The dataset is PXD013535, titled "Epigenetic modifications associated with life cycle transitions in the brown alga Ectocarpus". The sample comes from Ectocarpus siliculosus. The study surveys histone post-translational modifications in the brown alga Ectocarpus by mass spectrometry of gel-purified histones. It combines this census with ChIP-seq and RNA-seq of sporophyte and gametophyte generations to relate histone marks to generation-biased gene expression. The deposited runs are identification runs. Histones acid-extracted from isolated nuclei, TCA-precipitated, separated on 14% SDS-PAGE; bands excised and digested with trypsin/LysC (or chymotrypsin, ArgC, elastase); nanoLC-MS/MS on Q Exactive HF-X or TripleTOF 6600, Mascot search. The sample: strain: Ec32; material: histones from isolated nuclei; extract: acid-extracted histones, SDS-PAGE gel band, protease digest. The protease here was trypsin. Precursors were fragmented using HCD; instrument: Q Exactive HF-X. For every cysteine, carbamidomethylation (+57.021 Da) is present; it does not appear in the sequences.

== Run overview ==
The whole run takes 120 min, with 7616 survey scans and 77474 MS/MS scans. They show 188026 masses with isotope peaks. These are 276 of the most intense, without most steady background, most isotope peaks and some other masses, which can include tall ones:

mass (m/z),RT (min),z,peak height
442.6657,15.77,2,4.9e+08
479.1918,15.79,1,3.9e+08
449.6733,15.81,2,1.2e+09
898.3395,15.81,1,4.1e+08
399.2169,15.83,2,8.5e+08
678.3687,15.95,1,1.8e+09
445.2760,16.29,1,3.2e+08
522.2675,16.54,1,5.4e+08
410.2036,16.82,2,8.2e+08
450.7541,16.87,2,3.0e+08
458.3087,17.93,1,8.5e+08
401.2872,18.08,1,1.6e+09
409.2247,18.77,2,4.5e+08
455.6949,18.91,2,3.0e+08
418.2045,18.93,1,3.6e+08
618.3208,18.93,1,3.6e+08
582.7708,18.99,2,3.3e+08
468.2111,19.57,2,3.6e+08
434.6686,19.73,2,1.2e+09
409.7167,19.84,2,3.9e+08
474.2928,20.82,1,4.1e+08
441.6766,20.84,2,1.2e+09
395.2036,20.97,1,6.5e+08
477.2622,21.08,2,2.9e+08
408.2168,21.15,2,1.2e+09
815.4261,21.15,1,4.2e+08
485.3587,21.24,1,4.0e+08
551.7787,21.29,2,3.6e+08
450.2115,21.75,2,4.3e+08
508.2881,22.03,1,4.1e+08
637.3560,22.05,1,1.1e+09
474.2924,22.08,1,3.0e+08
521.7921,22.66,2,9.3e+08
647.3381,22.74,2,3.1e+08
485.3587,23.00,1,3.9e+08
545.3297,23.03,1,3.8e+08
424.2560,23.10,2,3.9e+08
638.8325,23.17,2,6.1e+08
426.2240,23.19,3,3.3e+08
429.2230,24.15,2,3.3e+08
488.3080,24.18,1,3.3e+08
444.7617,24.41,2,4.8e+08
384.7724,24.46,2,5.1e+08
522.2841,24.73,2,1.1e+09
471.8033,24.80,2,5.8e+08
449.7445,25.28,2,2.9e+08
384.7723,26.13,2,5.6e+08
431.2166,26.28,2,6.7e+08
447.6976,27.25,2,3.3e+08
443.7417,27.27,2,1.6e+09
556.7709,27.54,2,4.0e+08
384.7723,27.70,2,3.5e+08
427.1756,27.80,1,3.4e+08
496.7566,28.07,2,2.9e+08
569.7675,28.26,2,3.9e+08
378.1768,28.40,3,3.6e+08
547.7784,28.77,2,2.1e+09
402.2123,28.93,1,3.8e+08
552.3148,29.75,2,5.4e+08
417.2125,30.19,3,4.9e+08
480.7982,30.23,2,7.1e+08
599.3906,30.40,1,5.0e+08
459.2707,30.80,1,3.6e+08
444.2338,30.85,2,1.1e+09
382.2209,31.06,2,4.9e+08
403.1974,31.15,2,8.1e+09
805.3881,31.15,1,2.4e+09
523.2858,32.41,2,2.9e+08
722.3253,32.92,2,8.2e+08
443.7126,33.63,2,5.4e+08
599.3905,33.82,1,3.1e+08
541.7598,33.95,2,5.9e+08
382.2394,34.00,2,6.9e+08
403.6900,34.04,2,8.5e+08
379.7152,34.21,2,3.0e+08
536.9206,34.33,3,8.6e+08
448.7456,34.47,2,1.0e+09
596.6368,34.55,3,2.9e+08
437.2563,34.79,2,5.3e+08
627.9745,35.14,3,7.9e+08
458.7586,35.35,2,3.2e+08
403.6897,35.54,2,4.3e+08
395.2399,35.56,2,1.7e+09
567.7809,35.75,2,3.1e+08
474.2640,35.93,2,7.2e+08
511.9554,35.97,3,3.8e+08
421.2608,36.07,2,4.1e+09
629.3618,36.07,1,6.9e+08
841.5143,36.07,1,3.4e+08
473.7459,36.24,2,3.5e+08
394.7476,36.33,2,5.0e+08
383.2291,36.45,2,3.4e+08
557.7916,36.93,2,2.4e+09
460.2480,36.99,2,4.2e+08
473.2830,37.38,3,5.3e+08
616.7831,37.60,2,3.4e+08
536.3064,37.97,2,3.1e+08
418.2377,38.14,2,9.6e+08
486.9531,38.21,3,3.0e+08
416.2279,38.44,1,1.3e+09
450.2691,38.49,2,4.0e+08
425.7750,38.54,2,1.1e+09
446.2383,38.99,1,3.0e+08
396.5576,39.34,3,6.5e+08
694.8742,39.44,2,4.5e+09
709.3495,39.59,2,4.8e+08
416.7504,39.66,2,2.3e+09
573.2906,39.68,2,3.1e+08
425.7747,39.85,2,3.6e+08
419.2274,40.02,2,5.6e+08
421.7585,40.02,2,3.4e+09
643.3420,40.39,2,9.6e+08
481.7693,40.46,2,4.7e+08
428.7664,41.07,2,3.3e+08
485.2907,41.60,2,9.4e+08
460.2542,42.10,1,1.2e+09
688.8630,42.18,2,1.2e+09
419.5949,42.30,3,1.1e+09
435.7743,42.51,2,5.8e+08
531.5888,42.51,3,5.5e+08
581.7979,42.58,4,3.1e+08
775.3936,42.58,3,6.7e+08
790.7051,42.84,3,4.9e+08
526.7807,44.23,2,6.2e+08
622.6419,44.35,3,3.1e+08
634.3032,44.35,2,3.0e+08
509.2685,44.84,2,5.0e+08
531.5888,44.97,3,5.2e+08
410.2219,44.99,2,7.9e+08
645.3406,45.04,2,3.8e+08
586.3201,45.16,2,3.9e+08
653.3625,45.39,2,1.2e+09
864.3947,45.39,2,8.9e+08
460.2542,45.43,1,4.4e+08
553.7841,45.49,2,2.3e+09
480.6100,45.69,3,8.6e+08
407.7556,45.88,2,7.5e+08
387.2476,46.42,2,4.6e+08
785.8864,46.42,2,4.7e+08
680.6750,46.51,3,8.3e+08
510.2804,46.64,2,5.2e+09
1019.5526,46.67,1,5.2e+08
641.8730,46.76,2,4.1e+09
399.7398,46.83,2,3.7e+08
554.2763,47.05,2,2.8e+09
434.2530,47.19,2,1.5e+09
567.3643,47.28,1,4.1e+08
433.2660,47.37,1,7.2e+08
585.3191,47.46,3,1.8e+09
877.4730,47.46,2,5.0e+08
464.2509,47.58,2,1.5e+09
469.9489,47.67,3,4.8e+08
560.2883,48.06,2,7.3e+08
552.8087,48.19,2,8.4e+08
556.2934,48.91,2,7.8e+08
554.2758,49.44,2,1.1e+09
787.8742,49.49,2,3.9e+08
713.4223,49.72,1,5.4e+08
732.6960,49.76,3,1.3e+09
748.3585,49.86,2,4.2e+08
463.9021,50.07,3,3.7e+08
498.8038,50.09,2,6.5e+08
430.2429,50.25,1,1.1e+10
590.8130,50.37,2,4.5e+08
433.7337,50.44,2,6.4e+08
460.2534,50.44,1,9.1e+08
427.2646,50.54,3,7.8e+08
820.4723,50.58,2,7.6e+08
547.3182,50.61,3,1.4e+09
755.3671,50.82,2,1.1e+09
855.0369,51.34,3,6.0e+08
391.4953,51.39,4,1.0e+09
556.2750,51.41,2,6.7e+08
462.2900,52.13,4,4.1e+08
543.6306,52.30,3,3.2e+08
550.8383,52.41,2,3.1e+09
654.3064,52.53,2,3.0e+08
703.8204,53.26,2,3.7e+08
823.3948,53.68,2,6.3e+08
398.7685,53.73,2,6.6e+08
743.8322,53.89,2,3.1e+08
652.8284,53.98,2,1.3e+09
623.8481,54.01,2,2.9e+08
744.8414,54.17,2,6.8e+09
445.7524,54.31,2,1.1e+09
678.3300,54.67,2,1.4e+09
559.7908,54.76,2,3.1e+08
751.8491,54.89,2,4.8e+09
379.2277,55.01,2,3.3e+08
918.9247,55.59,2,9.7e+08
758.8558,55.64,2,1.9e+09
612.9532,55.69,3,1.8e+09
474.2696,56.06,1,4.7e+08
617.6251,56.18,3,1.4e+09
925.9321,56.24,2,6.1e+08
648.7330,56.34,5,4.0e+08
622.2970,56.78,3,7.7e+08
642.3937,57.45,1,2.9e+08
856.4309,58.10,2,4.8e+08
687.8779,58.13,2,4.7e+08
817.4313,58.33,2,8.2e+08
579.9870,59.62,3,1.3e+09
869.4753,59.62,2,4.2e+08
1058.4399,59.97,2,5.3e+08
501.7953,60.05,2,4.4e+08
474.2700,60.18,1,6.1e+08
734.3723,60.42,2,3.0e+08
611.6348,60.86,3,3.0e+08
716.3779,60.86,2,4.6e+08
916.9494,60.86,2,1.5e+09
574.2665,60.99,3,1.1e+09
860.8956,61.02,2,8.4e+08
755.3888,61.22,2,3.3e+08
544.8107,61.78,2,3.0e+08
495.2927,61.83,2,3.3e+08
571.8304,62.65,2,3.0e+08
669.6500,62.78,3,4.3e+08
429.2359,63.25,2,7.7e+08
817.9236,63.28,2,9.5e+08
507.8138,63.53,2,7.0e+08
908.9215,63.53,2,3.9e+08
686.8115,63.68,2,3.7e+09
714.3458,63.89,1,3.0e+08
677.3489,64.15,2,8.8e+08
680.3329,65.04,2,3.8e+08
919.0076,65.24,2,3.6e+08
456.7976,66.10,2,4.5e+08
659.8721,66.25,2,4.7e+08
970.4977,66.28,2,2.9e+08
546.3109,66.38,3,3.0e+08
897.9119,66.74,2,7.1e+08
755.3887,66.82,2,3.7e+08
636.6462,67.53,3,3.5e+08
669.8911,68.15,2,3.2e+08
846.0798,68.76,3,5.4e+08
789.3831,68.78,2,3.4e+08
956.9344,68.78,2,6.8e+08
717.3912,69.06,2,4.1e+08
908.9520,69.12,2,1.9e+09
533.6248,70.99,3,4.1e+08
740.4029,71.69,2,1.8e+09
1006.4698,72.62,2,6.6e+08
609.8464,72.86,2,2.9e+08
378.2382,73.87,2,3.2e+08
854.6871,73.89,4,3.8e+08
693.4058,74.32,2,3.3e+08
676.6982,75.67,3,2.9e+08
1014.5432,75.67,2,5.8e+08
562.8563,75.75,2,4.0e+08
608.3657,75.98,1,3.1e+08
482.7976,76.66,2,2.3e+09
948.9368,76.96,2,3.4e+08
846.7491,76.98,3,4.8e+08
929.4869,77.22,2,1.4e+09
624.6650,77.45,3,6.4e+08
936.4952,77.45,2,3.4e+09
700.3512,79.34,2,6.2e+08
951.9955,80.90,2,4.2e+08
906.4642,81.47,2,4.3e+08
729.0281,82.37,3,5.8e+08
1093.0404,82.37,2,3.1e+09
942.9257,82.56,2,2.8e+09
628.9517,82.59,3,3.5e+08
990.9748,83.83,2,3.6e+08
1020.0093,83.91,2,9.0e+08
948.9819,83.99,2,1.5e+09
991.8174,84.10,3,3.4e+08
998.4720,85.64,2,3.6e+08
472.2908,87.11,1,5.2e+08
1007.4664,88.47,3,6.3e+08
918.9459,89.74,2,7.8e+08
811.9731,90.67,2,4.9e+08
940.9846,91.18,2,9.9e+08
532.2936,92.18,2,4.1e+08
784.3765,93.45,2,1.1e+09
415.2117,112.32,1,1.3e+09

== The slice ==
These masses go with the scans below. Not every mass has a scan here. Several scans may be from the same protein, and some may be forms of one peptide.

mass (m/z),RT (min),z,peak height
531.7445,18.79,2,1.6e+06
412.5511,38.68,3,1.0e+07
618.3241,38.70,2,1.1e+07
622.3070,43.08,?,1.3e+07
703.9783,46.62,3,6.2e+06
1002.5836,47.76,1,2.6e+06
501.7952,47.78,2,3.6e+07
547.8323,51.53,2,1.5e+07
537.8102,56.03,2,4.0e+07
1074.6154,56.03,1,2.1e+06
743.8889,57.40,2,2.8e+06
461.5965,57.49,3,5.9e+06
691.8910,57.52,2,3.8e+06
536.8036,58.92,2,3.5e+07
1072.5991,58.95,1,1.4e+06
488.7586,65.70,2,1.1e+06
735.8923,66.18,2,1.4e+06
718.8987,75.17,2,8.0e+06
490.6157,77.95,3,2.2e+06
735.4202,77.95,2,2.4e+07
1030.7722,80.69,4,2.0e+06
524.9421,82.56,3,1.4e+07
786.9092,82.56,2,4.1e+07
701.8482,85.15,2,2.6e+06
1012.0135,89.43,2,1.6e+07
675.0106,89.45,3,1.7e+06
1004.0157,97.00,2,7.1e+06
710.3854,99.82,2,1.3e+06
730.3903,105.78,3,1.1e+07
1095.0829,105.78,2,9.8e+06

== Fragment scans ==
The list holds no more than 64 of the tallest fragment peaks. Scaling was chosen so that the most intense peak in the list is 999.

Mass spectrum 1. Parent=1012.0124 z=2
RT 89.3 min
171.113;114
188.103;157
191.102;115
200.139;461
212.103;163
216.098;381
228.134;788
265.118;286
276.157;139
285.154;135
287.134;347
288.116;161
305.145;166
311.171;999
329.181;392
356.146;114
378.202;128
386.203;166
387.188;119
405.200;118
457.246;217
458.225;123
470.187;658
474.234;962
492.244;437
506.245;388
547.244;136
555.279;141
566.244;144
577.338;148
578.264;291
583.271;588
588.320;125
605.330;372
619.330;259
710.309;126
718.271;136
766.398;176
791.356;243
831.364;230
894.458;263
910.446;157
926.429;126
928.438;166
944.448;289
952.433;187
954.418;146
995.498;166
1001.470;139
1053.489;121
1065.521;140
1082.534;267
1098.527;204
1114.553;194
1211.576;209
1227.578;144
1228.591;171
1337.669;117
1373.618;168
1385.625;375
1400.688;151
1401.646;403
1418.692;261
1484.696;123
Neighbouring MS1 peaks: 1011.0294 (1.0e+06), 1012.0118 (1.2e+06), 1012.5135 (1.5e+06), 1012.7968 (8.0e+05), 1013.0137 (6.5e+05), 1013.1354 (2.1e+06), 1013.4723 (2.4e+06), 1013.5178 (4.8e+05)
Peak annotations: 191.102: y2; 305.145: y3; 1418.692: y15; 228.134: b2; 329.181: b3; 492.244: b4; 605.330: b5; 287.134: y3-H2O; 288.116: y3-NH3; 458.225: y5-NH3; 1400.688: y15-H2O; 311.171: b3-H2O; 474.234: b4-H2O; 200.139: a2; 216.098: internal TGG; 285.154: internal GLN; 378.202: internal ITY; 386.203: internal GLNT
Possible identities:
1. NITYLPTGGGSNM[Oxidation]LLGLNTA | 0.90
Protein: Prohibitin (Phb1, D7FVV6)

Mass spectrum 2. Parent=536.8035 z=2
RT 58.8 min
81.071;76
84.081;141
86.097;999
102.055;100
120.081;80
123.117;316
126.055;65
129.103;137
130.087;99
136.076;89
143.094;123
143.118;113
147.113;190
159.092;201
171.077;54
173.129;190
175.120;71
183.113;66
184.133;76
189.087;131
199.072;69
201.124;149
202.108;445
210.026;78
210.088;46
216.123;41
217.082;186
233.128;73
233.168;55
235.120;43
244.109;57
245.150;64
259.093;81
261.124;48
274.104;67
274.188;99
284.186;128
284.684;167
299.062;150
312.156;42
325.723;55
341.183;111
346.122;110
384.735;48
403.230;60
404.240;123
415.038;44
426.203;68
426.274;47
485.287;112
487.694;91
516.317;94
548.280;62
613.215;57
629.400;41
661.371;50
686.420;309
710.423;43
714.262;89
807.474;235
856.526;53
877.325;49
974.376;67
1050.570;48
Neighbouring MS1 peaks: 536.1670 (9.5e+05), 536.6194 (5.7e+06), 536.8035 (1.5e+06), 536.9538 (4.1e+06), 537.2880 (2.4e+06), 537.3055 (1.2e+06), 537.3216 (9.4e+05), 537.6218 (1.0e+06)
Peak annotations: 175.120: y1; 274.188: y2; 403.230: y3; 516.317: y4; 629.400: y5; 686.420: y6; 856.526: y8; 217.082: b2; 274.104: b3; 199.072: b2-H2O; 426.203: b5-H2O; 102.055: a1; 189.087: a2; 86.097: imm. L/I
Possible identities:
1. ESGIGLIEVR | 0.99
Protein: Prohibitin (Phb1, D7FVV6)

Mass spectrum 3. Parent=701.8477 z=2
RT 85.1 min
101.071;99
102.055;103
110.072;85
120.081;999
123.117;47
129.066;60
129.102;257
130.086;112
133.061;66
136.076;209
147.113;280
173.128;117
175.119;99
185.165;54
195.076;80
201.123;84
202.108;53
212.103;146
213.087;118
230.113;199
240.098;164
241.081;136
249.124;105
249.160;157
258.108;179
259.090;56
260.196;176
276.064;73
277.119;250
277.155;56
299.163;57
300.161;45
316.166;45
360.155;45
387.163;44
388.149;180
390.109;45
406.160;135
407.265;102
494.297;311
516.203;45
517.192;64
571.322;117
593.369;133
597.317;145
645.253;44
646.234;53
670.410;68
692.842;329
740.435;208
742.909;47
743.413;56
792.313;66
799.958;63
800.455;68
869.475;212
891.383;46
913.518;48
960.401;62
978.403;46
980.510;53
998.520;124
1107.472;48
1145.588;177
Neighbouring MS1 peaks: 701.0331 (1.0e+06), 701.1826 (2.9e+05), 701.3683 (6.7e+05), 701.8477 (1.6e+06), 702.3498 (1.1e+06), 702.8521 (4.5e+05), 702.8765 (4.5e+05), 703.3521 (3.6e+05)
Peak annotations: 147.113: y1; 260.196: y2; 407.265: y3; 494.297: y4; 593.369: y5; 740.435: y6; 869.475: y7; 998.520: y8; 1145.588: y9; 258.108: b2; 129.102: y1-H2O; 130.086: y1-NH3; 980.510: y8-H2O; 240.098: b2-H2O; 241.081: b2-NH3; 387.163: b3-H2O; 388.149: b3-NH3; 516.203: b4-H2O; 517.192: b4-NH3; 645.253: b5-H2O; 646.234: b5-NH3; 792.313: b6-H2O; 891.383: b7-H2O; 101.071: a1; 230.113: a2; 692.842: parent-H2O 2+; 249.124: internal EF-CO; 277.119: internal EF; 406.160: internal EFE; 102.055: imm. E; 120.081: imm. F
Possible identities:
1. QEFEEFVSFLK | 0.99
Protein: ATP-dependent zinc metalloprotease FtsH (ftsH, D1J722)

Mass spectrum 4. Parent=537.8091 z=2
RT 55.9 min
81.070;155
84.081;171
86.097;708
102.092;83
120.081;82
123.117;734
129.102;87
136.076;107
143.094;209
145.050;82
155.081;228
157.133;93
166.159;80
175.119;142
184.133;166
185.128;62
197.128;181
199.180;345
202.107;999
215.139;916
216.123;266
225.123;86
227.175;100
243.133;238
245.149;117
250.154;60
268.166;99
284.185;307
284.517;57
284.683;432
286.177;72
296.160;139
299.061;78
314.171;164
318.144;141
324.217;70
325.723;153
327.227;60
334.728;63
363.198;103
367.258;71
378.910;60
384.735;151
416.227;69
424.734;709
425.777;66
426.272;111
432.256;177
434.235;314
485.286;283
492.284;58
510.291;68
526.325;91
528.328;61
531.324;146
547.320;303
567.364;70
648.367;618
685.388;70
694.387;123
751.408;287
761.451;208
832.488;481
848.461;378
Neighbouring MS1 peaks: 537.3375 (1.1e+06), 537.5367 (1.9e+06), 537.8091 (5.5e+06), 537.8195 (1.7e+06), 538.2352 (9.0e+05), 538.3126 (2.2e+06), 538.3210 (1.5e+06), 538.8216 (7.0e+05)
Peak annotations: 175.119: y1; 363.198: y3; 434.235: y4; 547.320: y5; 648.367: y6; 761.451: y7; 832.488: y8; 243.133: b2; 314.171: b3; 416.227: y4-H2O; 225.123: b2-H2O; 296.160: b3-H2O; 510.291: b5-H2O; 215.139: a2; 286.177: a3; 86.097: imm. L/I
Possible identities:
1. EIALTLATSR | 0.99
Protein: Prohibitin (Phb1, D7FVV6)
Probable co-eluting peptide: LLPGYVSGIR, charge 2, m/z 537.82; its peaks: 227.175: b2; 432.256: y4; 531.324: y5; 694.387: y6; 751.408: y7; 848.461: y8

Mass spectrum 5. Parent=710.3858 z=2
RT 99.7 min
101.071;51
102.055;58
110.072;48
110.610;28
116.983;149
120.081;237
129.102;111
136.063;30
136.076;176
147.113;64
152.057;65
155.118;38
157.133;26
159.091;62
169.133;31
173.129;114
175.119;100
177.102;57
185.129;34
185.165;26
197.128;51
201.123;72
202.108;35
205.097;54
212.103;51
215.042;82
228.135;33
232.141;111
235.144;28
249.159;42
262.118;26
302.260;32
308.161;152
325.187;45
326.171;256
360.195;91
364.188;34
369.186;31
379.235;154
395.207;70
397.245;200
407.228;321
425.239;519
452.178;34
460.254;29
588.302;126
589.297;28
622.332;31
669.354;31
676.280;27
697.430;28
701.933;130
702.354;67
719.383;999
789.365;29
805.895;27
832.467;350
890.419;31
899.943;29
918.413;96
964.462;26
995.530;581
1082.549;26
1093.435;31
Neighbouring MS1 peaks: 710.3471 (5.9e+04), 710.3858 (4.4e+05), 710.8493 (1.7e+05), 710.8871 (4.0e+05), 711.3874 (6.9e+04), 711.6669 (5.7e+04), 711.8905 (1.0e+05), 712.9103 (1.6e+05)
Peak annotations: 175.119: y1; 232.141: y2; 395.207: y3; 622.332: y5; 719.383: y6; 360.195: y6 2+; 832.467: y7; 995.530: y8; 326.171: b3; 425.239: b4; 588.302: b5; 702.354: y6-NH3; 308.161: b3-H2O; 407.228: b4-H2O; 197.128: a2; 397.245: a4; 173.129: internal TV-CO; 201.123: internal TV; 212.103: internal PN; 228.135: internal NI; 325.187: internal LPN; 364.188: internal TVY; 101.071: imm. Q; 136.076: imm. Y
Possible identities:
1. [Gln->pyro-Glu]-QITVYLPNIYGR | 0.99
Protein: ATP-dependent zinc metalloprotease FtsH (ftsH, D1J722)

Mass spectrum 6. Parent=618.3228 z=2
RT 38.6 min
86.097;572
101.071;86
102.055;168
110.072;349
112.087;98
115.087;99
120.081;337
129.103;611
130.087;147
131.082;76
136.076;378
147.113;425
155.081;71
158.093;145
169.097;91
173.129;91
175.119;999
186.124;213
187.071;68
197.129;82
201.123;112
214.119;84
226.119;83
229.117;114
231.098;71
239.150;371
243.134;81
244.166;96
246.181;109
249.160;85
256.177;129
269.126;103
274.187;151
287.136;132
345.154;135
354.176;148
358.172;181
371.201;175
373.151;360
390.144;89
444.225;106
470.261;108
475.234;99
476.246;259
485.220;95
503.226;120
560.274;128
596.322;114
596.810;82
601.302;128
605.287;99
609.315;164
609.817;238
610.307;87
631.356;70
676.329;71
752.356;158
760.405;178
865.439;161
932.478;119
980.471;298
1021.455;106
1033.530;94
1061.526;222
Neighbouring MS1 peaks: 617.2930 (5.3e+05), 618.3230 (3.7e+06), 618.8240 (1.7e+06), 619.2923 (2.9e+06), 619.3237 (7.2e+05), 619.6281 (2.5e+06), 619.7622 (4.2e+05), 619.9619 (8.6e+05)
Peak annotations: 175.119: y1; 476.246: y4; 605.287: y5; 752.356: y6; 865.439: y7; 980.471: y8; 256.177: b2; 371.201: b3; 631.356: b5; 760.405: b6; 932.478: b8; 1061.526: b9; 158.093: y1-NH3; 287.136: y2-NH3; 358.172: y3-NH3; 560.274: y9-NH3 2+; 239.150: b2-NH3; 354.176: b3-NH3; 1033.530: a9; 609.315: parent-H2O 2+; 609.817: parent-NH3 2+; 201.123: internal DL-CO; 229.117: internal DL; 231.098: internal ET; 86.097: imm. L/I; 102.055: imm. E; 112.087: imm. R-NH3; 120.081: imm. F
Possible identities:
1. VRDLFETAER | 0.99
Protein: ATP-dependent zinc metalloprotease FtsH (ftsH, D1J722)

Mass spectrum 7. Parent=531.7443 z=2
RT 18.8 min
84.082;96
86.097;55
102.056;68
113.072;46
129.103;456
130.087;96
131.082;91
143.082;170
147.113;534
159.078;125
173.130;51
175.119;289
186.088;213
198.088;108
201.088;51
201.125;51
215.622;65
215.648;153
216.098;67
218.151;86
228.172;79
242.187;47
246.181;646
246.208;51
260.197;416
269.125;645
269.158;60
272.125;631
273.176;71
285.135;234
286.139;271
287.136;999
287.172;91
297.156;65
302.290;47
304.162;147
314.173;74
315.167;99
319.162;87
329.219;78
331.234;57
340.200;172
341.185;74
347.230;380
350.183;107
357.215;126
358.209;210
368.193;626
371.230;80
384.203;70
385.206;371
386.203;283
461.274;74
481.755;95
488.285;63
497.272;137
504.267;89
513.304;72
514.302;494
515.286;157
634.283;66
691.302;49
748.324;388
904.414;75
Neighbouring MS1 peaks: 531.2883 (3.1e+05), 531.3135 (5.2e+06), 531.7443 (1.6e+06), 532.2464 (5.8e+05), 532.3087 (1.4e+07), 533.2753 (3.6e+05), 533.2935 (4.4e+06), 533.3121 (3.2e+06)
Peak annotations: 175.119: y1; 304.162: y2; 634.283: y5; 691.302: y6; 748.324: y7; 904.414: y9; 159.078: b2; 216.098: b3; 315.167: b4; 287.136: y2-NH3; 198.088: b3-H2O; 297.156: b4-H2O; 131.082: a2; 287.172: a4; 102.056: imm. E
Possible identities:
1. GTGVGGTNDER | 0.95
Protein: ATP-dependent zinc metalloprotease FtsH (ftsH, D1J722)

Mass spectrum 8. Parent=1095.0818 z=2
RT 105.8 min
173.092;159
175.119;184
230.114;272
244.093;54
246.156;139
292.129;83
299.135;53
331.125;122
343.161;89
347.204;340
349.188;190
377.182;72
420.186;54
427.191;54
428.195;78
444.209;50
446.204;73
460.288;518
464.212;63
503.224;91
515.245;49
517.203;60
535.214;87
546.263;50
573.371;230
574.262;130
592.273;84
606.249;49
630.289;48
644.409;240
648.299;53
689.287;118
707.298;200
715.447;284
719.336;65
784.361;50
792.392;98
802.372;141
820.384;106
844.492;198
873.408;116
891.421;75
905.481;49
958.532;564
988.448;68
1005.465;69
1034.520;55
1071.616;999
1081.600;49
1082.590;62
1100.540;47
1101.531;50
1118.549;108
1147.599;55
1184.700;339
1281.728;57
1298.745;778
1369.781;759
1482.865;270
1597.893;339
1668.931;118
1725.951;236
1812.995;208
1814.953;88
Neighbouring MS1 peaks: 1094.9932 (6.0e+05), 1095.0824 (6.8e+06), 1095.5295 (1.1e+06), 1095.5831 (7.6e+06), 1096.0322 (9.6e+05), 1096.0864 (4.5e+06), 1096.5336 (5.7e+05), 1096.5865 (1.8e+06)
Peak annotations: 175.119: y1; 246.156: y2; 347.204: y3; 460.288: y4; 573.371: y5; 644.409: y6; 715.447: y7; 844.492: y8; 958.532: y9; 1071.616: y10; 1184.700: y11; 1298.745: y12; 1369.781: y13; 1482.865: y14; 1597.893: y15; 1668.931: y16; 1725.951: y17; 1812.995: y18; 173.092: b2; 230.114: b3; 377.182: b4; 464.212: b5; 592.273: b7; 707.298: b8; 820.384: b9; 891.421: b10; 1005.465: b11; 1118.549: b12; 1281.728: y12-NH3; 446.204: b5-H2O; 503.224: b6-H2O; 574.262: b7-H2O; 689.287: b8-H2O; 802.372: b9-H2O; 873.408: b10-H2O; 1100.540: b12-H2O; 1101.531: b12-NH3; 349.188: a4; 792.392: a9; 244.093: internal NE; 292.129: internal GFS; 331.125: internal SGAD
Possible identities:
1. TAGFSGADLANILNEAAILTAR | 0.99
Protein: ATP-dependent zinc metalloprotease FtsH (ftsH, D1J722)

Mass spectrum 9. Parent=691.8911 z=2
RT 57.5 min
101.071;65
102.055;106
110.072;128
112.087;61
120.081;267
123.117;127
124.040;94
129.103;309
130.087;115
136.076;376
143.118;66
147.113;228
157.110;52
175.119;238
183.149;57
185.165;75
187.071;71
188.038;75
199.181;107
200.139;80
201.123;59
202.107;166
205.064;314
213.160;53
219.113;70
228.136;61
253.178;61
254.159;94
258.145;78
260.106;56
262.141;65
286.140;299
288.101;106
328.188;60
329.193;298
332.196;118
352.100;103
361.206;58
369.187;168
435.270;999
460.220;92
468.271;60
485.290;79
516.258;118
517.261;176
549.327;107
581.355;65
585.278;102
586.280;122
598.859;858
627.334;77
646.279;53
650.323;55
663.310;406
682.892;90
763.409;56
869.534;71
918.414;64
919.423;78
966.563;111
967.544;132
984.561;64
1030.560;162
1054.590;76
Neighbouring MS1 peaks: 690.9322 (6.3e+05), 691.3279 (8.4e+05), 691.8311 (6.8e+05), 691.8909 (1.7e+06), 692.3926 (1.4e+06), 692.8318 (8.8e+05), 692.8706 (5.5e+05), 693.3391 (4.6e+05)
Peak annotations: 175.119: y1; 329.193: y3; 485.290: y4; 869.534: y8; 435.270: y8 2+; 984.561: y9; 549.327: y10 2+; 598.859: y11 2+; 187.071: b2; 286.140: b3; 1054.590: b10; 157.110: y1-H2O; 468.271: y4-NH3; 581.355: y5-NH3; 258.145: a3; 682.892: parent-H2O 2+; 328.188: internal DVL; 112.087: imm. R-NH3
Possible identities:
1. ADVLDSALLRPGR | 0.99
Protein: ATP-dependent zinc metalloprotease FtsH (ftsH, D1J722)

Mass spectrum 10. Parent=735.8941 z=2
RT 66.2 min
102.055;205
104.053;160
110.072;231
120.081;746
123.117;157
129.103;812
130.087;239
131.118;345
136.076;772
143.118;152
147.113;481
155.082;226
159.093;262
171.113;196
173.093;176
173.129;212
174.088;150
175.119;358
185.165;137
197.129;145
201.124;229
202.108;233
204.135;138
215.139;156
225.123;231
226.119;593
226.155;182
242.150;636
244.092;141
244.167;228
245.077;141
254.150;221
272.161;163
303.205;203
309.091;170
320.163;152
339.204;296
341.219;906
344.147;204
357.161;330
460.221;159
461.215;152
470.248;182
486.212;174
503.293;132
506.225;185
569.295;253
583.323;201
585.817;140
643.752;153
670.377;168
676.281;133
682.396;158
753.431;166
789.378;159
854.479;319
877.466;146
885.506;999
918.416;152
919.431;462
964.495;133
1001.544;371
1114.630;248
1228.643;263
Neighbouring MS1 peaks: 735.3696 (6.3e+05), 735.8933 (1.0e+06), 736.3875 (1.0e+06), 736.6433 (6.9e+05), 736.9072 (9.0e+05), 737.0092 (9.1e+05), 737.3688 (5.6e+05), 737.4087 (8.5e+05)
Peak annotations: 147.113: y1; 244.167: y2; 341.219: y3; 583.323: y6; 682.396: y7; 753.431: y8; 854.479: y9; 1001.544: y10; 1114.630: y11; 670.377: y13 2+; 357.161: b3; 470.248: b4; 129.103: y1-H2O; 130.087: y1-NH3; 226.155: y2-H2O; 254.150: internal TAV-H2O; 272.161: internal TAV; 320.163: internal FTA; 339.204: internal PQL; 104.053: imm. M; 120.081: imm. F
Possible identities:
1. MPQLFTAVGANPPK | 0.99
Protein: ATP-dependent zinc metalloprotease FtsH (ftsH, D1J722)

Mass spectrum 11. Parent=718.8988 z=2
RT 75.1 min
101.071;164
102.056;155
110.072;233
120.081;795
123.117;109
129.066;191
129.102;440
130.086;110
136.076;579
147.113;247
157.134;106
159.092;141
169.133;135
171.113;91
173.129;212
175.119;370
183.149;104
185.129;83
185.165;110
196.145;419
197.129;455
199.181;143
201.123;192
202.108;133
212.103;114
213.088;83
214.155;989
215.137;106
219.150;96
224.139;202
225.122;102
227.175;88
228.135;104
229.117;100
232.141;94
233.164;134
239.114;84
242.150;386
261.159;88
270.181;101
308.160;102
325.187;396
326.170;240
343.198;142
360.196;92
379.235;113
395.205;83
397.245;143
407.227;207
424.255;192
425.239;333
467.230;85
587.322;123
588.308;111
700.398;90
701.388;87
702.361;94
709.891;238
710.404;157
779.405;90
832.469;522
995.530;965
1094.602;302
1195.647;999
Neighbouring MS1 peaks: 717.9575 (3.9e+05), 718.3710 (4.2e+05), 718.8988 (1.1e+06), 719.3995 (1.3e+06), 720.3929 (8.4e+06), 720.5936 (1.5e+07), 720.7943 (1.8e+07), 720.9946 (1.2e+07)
Relative to scan 5, the neutral mass is about 17.03 Da heavier. Shared peaks include scan 5's y1, y2, y3, y6 2+, y7 and y8. Shifted by that mass: that scan's b3 to 343.198.
Peak annotations: 175.119: y1; 232.141: y2; 395.205: y3; 360.196: y6 2+; 832.469: y7; 995.530: y8; 1094.602: y9; 1195.647: y10; 242.150: b2; 343.198: b3; 702.361: y6-NH3; 224.139: b2-H2O; 225.122: b2-NH3; 325.187: b3-H2O; 326.170: b3-NH3; 424.255: b4-H2O; 425.239: b4-NH3; 587.322: b5-H2O; 588.308: b5-NH3; 700.398: b6-H2O; 701.388: b6-NH3; 101.071: a1; 214.155: a2; 709.891: parent-H2O 2+; 173.129: internal TV-CO; 197.129: internal IT-H2O; 201.123: internal TV; 212.103: internal PN; 215.137: internal IT; 228.135: internal NI; 136.076: imm. Y
Possible identities:
1. QITVYLPNIYGR | 0.99
Protein: ATP-dependent zinc metalloprotease FtsH (ftsH, D1J722)

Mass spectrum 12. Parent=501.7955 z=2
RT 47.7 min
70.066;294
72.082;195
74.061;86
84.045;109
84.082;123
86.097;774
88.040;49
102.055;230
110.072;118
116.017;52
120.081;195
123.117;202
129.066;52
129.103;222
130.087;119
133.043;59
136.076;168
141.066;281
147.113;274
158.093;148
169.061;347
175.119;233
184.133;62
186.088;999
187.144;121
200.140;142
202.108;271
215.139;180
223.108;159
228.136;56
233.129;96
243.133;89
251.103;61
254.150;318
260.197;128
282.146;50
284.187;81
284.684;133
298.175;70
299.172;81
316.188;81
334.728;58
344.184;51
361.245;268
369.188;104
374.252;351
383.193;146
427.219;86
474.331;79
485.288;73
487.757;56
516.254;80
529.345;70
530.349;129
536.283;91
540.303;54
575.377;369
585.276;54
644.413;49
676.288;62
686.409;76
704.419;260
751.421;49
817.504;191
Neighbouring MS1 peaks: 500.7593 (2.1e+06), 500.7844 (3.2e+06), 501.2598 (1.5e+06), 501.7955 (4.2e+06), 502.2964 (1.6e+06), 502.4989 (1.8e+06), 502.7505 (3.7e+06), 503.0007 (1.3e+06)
Peak annotations: 147.113: y1; 260.197: y2; 361.245: y3; 474.331: y4; 575.377: y5; 704.419: y6; 817.504: y7; 186.088: b2; 299.172: b3; 129.103: y1-H2O; 130.087: y1-NH3; 686.409: y6-H2O; 169.061: b2-NH3; 282.146: b3-NH3; 158.093: a2; 187.144: internal TI-CO; 200.140: internal NL-CO; 215.139: internal TI; 228.136: internal NL; 243.133: internal LE; 298.175: internal TIT-H2O; 316.188: internal TIT; 344.184: internal LET; 74.061: imm. T; 84.045: imm. E-H2O; 84.082: imm. K-NH3; 86.097: imm. L/I; 102.055: imm. E
Possible identities:
1. ANLETITIK | 0.99
Protein: ATP-dependent zinc metalloprotease FtsH (ftsH, D1J722)

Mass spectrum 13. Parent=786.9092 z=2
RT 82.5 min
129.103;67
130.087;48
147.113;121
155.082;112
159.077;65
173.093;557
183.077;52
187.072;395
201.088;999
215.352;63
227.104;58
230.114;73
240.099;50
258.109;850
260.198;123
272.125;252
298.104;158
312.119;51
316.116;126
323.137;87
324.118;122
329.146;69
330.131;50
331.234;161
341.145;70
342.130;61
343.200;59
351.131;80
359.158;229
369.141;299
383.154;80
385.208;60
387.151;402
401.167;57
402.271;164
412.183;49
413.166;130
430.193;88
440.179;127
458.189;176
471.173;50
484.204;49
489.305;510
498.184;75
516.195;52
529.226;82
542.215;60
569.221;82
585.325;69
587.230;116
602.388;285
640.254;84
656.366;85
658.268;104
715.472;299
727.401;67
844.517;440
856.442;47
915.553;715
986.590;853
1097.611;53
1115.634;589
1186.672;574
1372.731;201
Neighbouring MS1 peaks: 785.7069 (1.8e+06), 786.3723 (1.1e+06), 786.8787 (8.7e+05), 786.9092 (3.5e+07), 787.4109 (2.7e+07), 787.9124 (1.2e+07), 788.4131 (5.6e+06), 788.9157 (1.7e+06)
Peak annotations: 147.113: y1; 260.198: y2; 331.234: y3; 402.271: y4; 489.305: y5; 602.388: y6; 715.472: y7; 844.517: y8; 915.553: y9; 986.590: y10; 1115.634: y11; 1186.672: y12; 1372.731: y14; 201.088: b2; 258.109: b3; 387.151: b4; 458.189: b5; 587.230: b6; 658.268: b7; 129.103: y1-H2O; 130.087: y1-NH3; 585.325: y12-NH3 2+; 183.077: b2-H2O; 240.099: b3-H2O; 369.141: b4-H2O; 440.179: b5-H2O; 569.221: b6-H2O; 640.254: b7-H2O; 173.093: a2; 230.114: a3; 359.158: a4; 430.193: a5; 159.077: internal SA; 187.072: internal EG; 272.125: internal AEA; 298.104: internal EGE-H2O; 312.119: internal EAE-H2O; 316.116: internal EGE; 330.131: internal EAE; 343.200: internal ISAA; 385.208: internal AAEL; 401.167: internal EAEA
Possible identities:
1. AEGEAEAAELISAALK | 0.99
Protein: Prohibitin (Phb1, D7FVV6)

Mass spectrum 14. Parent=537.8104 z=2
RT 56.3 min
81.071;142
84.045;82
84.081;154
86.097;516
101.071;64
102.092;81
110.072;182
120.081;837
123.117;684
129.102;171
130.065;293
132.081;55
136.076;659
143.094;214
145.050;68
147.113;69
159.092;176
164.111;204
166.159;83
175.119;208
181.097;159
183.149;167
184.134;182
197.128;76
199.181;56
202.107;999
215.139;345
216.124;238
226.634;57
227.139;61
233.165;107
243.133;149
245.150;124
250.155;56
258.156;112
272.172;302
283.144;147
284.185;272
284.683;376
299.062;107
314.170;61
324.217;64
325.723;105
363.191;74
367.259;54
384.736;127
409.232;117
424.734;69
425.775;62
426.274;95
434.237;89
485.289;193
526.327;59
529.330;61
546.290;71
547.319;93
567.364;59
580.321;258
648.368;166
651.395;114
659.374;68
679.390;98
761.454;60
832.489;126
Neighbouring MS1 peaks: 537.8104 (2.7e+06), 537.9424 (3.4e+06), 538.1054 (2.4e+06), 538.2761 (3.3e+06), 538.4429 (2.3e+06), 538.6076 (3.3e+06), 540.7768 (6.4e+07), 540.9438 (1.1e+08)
Same precursor as scan 4 and at about the same time. Shared peaks include scan 4's b2, b3, y1, y4, y5, y6, y7 and y8.
Peak annotations: 175.119: y1; 434.237: y4; 547.319: y5; 648.368: y6; 761.454: y7; 832.489: y8; 243.133: b2; 314.170: b3; 215.139: a2; 84.045: imm. E-H2O; 86.097: imm. L/I
Possible identities:
1. EIALTLATSR | 0.99
Protein: Prohibitin (Phb1, D7FVV6)

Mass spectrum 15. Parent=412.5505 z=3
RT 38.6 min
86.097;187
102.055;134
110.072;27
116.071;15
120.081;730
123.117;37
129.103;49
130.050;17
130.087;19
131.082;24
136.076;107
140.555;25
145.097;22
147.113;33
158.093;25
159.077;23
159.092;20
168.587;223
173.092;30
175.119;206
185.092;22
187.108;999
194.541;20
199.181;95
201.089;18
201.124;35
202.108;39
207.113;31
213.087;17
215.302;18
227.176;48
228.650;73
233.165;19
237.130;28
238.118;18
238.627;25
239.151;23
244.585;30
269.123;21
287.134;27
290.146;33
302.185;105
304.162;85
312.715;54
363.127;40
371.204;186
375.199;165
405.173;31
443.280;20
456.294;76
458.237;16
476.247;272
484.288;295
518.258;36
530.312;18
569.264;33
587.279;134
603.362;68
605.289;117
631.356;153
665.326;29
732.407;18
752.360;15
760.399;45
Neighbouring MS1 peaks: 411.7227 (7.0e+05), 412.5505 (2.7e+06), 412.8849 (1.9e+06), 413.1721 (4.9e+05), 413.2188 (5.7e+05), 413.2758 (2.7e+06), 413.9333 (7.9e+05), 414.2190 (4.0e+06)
The same neutral mass as scan 6, in a different charge state and at about the same time. The peaks in common include scan 6's b3, b5, b6, y1, y4, y5 and y6.
Peak annotations: 175.119: y1; 304.162: y2; 375.199: y3; 476.247: y4; 238.627: y4 2+; 605.289: y5; 752.360: y6; 371.204: b3; 484.288: b4; 631.356: b5; 760.399: b6; 158.093: y1-NH3; 287.134: y2-NH3; 458.237: y4-H2O; 587.279: y5-H2O; 239.151: b2-NH3; 120.081: b2-NH3 2+; 456.294: a4; 603.362: a5; 732.407: a6; 145.097: internal TA-CO; 173.092: internal TA; 201.089: internal AE; 86.097: imm. L/I; 102.055: imm. E
Possible identities:
1. VRDLFETAER | 0.99
Protein: ATP-dependent zinc metalloprotease FtsH (ftsH, D1J722)

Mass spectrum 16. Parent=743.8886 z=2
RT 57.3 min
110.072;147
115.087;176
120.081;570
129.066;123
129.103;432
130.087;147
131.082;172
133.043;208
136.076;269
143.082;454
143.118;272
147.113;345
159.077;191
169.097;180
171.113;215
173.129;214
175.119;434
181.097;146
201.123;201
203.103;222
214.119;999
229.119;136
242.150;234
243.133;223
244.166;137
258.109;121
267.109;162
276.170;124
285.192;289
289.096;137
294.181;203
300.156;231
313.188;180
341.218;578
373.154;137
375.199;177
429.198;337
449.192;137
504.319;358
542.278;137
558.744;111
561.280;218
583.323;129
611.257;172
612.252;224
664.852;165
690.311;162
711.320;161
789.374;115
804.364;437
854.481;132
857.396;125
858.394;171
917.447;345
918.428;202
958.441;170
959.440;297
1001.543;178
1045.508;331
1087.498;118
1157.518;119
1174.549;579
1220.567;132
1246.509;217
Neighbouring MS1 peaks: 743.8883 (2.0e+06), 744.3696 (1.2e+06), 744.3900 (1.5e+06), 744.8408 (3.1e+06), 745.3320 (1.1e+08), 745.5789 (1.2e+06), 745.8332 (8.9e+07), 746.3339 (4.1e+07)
Against scan 10, this peptide measures about 15.99 Da heavier. The peaks in common include scan 10's y1, y2, y3, y6, y9 and y10. Moved by the same mass: scan 10's b3 to 373.154.
Peak annotations: 147.113: y1; 244.166: y2; 341.218: y3; 583.323: y6; 854.481: y9; 1001.543: y10; 373.154: b3; 129.103: y1-H2O; 130.087: y1-NH3; 181.097: b2-CH4SO; 120.081: imm. F
Possible identities:
1. M[Oxidation]PQLFTAVGANPPK | 0.99
Protein: ATP-dependent zinc metalloprotease FtsH (ftsH, D1J722)
Probable co-eluting peptide: AAAVEQLNEWAER, charge 2, m/z 743.87; its peaks: 143.082: b2; 175.119: y1; 214.119: b3; 313.188: b4; 375.199: y3; 561.280: y4; 804.364: y6; 917.447: y7; 1045.508: y8; 1174.549: y9

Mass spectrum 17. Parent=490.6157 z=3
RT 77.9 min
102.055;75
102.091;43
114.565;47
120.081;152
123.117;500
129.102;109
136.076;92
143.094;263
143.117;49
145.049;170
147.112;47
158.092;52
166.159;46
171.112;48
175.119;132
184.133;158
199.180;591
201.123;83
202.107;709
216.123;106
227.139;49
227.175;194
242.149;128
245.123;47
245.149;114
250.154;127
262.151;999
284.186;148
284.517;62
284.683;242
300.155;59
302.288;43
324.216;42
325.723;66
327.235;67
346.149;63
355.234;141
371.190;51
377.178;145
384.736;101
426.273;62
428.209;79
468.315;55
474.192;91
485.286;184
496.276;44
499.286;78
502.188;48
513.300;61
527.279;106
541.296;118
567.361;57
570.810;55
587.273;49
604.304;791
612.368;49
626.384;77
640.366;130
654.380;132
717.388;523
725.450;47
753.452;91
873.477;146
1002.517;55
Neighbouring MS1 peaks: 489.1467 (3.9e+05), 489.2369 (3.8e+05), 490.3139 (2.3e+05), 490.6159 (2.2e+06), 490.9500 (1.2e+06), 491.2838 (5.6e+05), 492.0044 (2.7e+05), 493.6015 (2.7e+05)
Peak annotations: 175.119: y1; 262.151: y2; 377.178: y3; 604.304: y5; 717.388: y6; 873.477: y8; 1002.517: y9; 227.175: b2; 355.234: b4; 468.315: b5; 654.380: b7; 753.452: b8; 158.092: y1-NH3; 245.123: y2-NH3; 474.192: y4-NH3; 587.273: y5-NH3; 199.180: a2; 626.384: a7; 725.450: a8; 143.117: internal GL-CO; 171.112: internal GL; 242.149: internal IAG; 300.155: internal GLE; 371.190: internal AGLE; 102.055: imm. E
Possible identities:
1. IIAGLEGVLLNDSR | 0.99
Protein: ATP-dependent zinc metalloprotease FtsH (ftsH, D1J722)

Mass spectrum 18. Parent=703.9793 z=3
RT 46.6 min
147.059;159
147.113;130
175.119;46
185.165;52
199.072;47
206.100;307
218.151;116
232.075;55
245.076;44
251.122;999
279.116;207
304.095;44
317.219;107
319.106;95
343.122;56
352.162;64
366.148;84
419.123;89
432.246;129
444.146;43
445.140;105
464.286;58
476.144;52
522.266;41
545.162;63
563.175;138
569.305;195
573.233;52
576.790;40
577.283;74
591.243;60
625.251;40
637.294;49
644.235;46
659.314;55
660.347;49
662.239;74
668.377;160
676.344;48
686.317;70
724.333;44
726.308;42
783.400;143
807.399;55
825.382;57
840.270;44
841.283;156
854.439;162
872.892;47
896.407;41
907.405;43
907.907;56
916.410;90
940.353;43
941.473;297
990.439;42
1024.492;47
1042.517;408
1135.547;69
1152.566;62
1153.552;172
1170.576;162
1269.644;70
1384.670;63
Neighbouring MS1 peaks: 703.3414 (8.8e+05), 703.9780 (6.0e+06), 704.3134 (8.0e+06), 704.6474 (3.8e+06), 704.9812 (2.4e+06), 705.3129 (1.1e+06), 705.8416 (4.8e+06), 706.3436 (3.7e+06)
Peak annotations: nothing assigned
Possible identities: no peptide assigned

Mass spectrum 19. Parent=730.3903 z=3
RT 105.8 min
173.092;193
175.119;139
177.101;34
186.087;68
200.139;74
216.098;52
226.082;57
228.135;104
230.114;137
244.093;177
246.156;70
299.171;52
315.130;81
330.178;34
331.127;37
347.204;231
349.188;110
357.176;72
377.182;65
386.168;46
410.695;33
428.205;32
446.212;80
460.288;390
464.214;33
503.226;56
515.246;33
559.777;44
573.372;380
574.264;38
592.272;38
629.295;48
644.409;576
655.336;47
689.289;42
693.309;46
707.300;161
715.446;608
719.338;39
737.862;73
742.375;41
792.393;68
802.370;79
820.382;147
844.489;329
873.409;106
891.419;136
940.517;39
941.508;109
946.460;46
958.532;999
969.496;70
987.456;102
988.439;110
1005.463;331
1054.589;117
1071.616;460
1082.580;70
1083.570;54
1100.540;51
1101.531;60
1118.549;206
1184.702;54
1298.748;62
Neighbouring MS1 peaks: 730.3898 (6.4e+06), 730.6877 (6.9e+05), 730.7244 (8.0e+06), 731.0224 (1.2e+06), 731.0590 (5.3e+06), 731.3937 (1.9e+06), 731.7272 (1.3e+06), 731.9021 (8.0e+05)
The same neutral mass as scan 8, at another charge and at about the same time. Shared peaks include scan 8's y5, y6, y7, y8, y9, y10, y11 and y12.
Peak annotations: 175.119: y1; 246.156: y2; 347.204: y3; 460.288: y4; 573.372: y5; 644.409: y6; 715.446: y7; 844.489: y8; 958.532: y9; 1071.616: y10; 1184.702: y11; 1298.748: y12; 173.092: b2; 230.114: b3; 377.182: b4; 464.214: b5; 592.272: b7; 707.300: b8; 820.382: b9; 891.419: b10; 1005.463: b11; 1118.549: b12; 330.178: y3-NH3; 940.517: y9-H2O; 941.508: y9-NH3; 1054.589: y10-NH3; 503.226: b6-H2O; 574.264: b7-H2O; 689.289: b8-H2O; 802.370: b9-H2O; 873.409: b10-H2O; 987.456: b11-H2O; 988.439: b11-NH3; 1100.540: b12-H2O; 1101.531: b12-NH3; 349.188: a4; 792.393: a9; 186.087: internal AN; 200.139: internal NI-CO; 216.098: internal SGA; 226.082: internal NE-H2O; 228.135: internal NI; 244.093: internal NE; 299.171: internal LAN; 315.130: internal NEA; 331.127: internal SGAD; 357.176: internal LNE; 386.168: internal NEAA
Possible identities:
1. TAGFSGADLANILNEAAILTAR | 0.99
Protein: ATP-dependent zinc metalloprotease FtsH (ftsH, D1J722)

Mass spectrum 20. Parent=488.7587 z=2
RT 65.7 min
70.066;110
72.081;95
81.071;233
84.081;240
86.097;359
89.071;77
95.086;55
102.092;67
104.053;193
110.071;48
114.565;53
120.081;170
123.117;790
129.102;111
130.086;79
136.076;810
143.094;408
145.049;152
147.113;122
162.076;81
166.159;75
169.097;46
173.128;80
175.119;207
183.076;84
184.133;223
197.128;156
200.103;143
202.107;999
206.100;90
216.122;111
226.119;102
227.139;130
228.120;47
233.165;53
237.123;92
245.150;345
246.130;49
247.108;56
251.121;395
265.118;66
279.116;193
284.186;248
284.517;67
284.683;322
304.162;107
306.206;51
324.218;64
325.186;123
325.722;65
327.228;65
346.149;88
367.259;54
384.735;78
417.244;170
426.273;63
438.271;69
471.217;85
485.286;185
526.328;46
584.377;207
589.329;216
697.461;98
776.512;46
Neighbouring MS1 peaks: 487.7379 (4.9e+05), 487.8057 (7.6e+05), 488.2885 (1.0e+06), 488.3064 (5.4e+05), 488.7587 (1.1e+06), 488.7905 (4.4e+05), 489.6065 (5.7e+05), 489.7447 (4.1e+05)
Peak annotations: 175.119: y1; 304.162: y2; 417.244: y3; 589.329: y5; 471.217: b4-H2O; 197.128: a2; 86.097: imm. L/I; 136.076: imm. Y
Possible identities:
1. [Gln->pyro-Glu]-QIYTAIER | 0.50
2. something else | 0.50
Protein: ATP-dependent zinc metalloprotease FtsH (ftsH, D1J722), if the peptide is right

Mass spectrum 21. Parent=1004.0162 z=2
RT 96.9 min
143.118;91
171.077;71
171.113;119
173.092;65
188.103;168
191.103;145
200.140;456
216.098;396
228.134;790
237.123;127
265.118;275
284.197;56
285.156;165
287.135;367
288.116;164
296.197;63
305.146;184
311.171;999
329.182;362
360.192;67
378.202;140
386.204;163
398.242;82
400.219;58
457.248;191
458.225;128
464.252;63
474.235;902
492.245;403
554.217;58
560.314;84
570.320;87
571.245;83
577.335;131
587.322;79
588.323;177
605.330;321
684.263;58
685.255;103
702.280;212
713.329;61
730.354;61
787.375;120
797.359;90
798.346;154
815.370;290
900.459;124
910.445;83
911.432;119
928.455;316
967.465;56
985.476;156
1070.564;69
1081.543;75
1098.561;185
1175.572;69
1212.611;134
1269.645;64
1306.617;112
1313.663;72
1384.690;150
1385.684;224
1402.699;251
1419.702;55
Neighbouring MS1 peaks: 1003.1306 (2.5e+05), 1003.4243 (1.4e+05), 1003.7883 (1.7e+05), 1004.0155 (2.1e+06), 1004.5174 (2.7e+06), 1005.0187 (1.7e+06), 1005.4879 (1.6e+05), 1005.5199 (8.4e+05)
Against scan 1, the neutral mass is about 15.99 Da lighter. Recurring here: scan 1's b2, b3, b4, b5, y2 and y3. Shifted by that mass: that scan's y15 to 1402.699.
Peak annotations: 191.103: y2; 305.146: y3; 1402.699: y15; 228.134: b2; 329.182: b3; 492.245: b4; 605.330: b5; 1175.572: b12; 1306.617: b13; 1419.702: b14; 173.092: y2-H2O; 287.135: y3-H2O; 288.116: y3-NH3; 400.219: y4-H2O; 458.225: y5-NH3; 570.320: y6-H2O; 1384.690: y15-H2O; 1385.684: y15-NH3; 311.171: b3-H2O; 474.235: b4-H2O; 587.322: b5-H2O; 200.140: a2; 464.252: a4; 577.335: a5; 143.118: internal LG-CO; 171.113: internal LG; 188.103: internal NT-CO; 216.098: internal NT; 237.123: internal TY-CO; 265.118: internal TY; 284.197: internal LLG; 285.156: internal GLN; 360.192: internal ITY-H2O; 378.202: internal ITY; 386.204: internal GLNT; 398.242: internal LGLN
Possible identities:
1. NITYLPTGGGSNMLLGLNTA | 0.90
Protein: Prohibitin (Phb1, D7FVV6)

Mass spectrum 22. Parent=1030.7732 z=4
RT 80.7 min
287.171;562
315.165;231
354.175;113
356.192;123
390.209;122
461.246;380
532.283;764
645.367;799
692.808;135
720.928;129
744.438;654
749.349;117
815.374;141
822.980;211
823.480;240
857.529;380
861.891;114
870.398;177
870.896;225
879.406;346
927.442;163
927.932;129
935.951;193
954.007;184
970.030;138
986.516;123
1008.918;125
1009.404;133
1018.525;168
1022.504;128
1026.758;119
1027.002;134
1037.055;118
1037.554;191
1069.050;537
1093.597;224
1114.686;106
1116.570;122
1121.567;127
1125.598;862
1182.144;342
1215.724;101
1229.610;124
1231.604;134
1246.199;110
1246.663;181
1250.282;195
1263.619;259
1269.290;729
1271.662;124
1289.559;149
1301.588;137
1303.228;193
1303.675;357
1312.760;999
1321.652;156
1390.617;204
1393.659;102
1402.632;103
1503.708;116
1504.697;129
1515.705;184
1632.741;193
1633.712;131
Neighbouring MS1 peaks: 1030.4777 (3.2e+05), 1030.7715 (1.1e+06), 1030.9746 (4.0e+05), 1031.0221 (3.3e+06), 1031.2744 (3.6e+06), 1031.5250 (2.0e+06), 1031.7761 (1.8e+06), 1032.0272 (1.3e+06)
Peak annotations: 390.209: y3; 461.246: y4; 532.283: y5; 645.367: y6; 744.438: y7; 857.529: y8; 1215.724: y12; 1312.760: y13; 720.928: y14 2+; 822.980: y16 2+; 954.007: y18 2+; 1018.525: y19 2+; 1069.050: y20 2+; 1125.598: y21 2+; 1182.144: y22 2+; 1250.282: y34 3+; 1269.290: y35 3+; 315.165: b4; 1301.588: b13; 1402.632: b14; 1515.705: b15; 815.374: b16 2+; 879.406: b17 2+; 935.951: b18 2+; 1503.708: b28 2+; 1037.055: y20-CH4SO 2+; 1093.597: y21-CH4SO 2+; 1116.570: y21-H2O 2+; 354.175: b5-H2O; 692.808: b14-H2O 2+; 749.349: b15-H2O 2+; 870.398: b17-H2O 2+; 870.896: b17-NH3 2+; 927.442: b18-NH3 2+; 287.171: a4; 356.192: internal LNQ; 823.480: y16 2+ iso1; 1037.554: y20-CH4SO 2+ iso1
Possible identities:
1. GTGVGGTNDEREQTLNQILTEM[Oxidation]DGFKPTSGIIVIAATNR | 0.99
Protein: ATP-dependent zinc metalloprotease FtsH (ftsH, D1J722)

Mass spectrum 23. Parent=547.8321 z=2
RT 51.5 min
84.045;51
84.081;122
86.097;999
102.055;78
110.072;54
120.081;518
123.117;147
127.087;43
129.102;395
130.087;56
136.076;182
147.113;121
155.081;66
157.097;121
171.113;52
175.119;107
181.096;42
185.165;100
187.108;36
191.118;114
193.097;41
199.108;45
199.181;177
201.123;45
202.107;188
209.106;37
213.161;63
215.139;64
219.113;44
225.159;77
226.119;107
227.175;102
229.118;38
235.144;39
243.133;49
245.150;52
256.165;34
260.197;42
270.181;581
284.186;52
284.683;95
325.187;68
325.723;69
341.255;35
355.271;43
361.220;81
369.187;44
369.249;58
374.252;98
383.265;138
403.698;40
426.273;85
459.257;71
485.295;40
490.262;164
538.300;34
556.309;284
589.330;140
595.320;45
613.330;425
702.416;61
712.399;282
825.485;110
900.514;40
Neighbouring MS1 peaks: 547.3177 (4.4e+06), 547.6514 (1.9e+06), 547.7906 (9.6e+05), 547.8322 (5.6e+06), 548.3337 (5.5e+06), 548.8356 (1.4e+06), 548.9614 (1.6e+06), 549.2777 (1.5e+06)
Peak annotations: 147.113: y1; 459.257: y5; 556.309: y6; 613.330: y7; 712.399: y8; 825.485: y9; 157.097: b2; 270.181: b3; 383.265: b4; 130.087: y1-NH3; 187.108: y2-NH3; 538.300: y6-H2O; 595.320: y7-H2O; 129.102: a2; 355.271: a4; 127.087: internal GP-CO; 155.081: internal GP; 185.165: internal VI-CO; 199.181: internal II-CO; 213.161: internal VI; 227.175: internal II; 84.081: imm. K-NH3; 86.097: imm. L/I
Possible identities:
1. GVIIVGPPGTGK | 0.99
Protein: ATP-dependent zinc metalloprotease FtsH (ftsH, D1J722)
Probable co-eluting peptide: KVPQVSTPTLVEVSR, charge 3, m/z 547.32; its peaks: 175.119: y1; 361.220: y3; 490.262: y4; 589.330: y5; 702.416: y6; 900.514: y8

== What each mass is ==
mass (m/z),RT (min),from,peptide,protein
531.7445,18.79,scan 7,GTGVGGTNDER,ftsH
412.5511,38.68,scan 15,VRDLFETAER,ftsH
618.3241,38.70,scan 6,VRDLFETAER,ftsH
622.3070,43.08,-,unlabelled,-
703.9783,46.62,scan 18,unlabelled,-
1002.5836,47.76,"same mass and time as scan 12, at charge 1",ANLETITIK,ftsH
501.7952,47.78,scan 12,ANLETITIK,ftsH
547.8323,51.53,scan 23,GVIIVGPPGTGK,ftsH
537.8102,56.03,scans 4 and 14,EIALTLATSR,Phb1
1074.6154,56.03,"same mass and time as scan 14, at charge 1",EIALTLATSR,Phb1
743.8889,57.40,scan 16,M[Oxidation]PQLFTAVGANPPK,ftsH
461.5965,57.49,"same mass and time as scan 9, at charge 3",ADVLDSALLRPGR,ftsH
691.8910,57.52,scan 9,ADVLDSALLRPGR,ftsH
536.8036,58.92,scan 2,ESGIGLIEVR,Phb1
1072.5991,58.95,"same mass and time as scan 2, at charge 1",ESGIGLIEVR,Phb1
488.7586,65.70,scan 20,[Gln->pyro-Glu]-QIYTAIER (uncertain),"ftsH, if the peptide is right"
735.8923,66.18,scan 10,MPQLFTAVGANPPK,ftsH
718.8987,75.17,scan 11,QITVYLPNIYGR,ftsH
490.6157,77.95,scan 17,IIAGLEGVLLNDSR,ftsH
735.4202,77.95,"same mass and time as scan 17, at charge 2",IIAGLEGVLLNDSR,ftsH
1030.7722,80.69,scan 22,GTGVGGTNDEREQTLNQILTEM[Oxidation]DGFKPTSGIIVIAATNR,ftsH
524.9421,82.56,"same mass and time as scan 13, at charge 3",AEGEAEAAELISAALK,Phb1
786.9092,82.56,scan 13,AEGEAEAAELISAALK,Phb1
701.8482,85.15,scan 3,QEFEEFVSFLK,ftsH
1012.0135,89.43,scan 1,NITYLPTGGGSNM[Oxidation]LLGLNTA,Phb1
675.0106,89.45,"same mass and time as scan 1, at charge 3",NITYLPTGGGSNM[Oxidation]LLGLNTA,Phb1
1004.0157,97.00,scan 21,NITYLPTGGGSNMLLGLNTA,Phb1
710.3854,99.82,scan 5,[Gln->pyro-Glu]-QITVYLPNIYGR,ftsH
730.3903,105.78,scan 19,TAGFSGADLANILNEAAILTAR,ftsH
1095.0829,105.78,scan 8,TAGFSGADLANILNEAAILTAR,ftsH

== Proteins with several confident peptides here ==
- Scans 1, 2, 4, 13, 14 and 21: 4 peptides of Prohibitin (Phb1, D7FVV6). These scans cover residues 213-238 and 245-274 of its 274 residues.
- Scans 3, 5, 6, 7, 8, 9, 10, 11, 12, 15, 16, 17, 19, 22 and 23: 11 peptides of ATP-dependent zinc metalloprotease FtsH (ftsH, D1J722). These scans cover residues 205-241, 276-285, 304-355, 359-370, 396-426 and 435-448 of its 661 residues. Scan 20 may belong here too.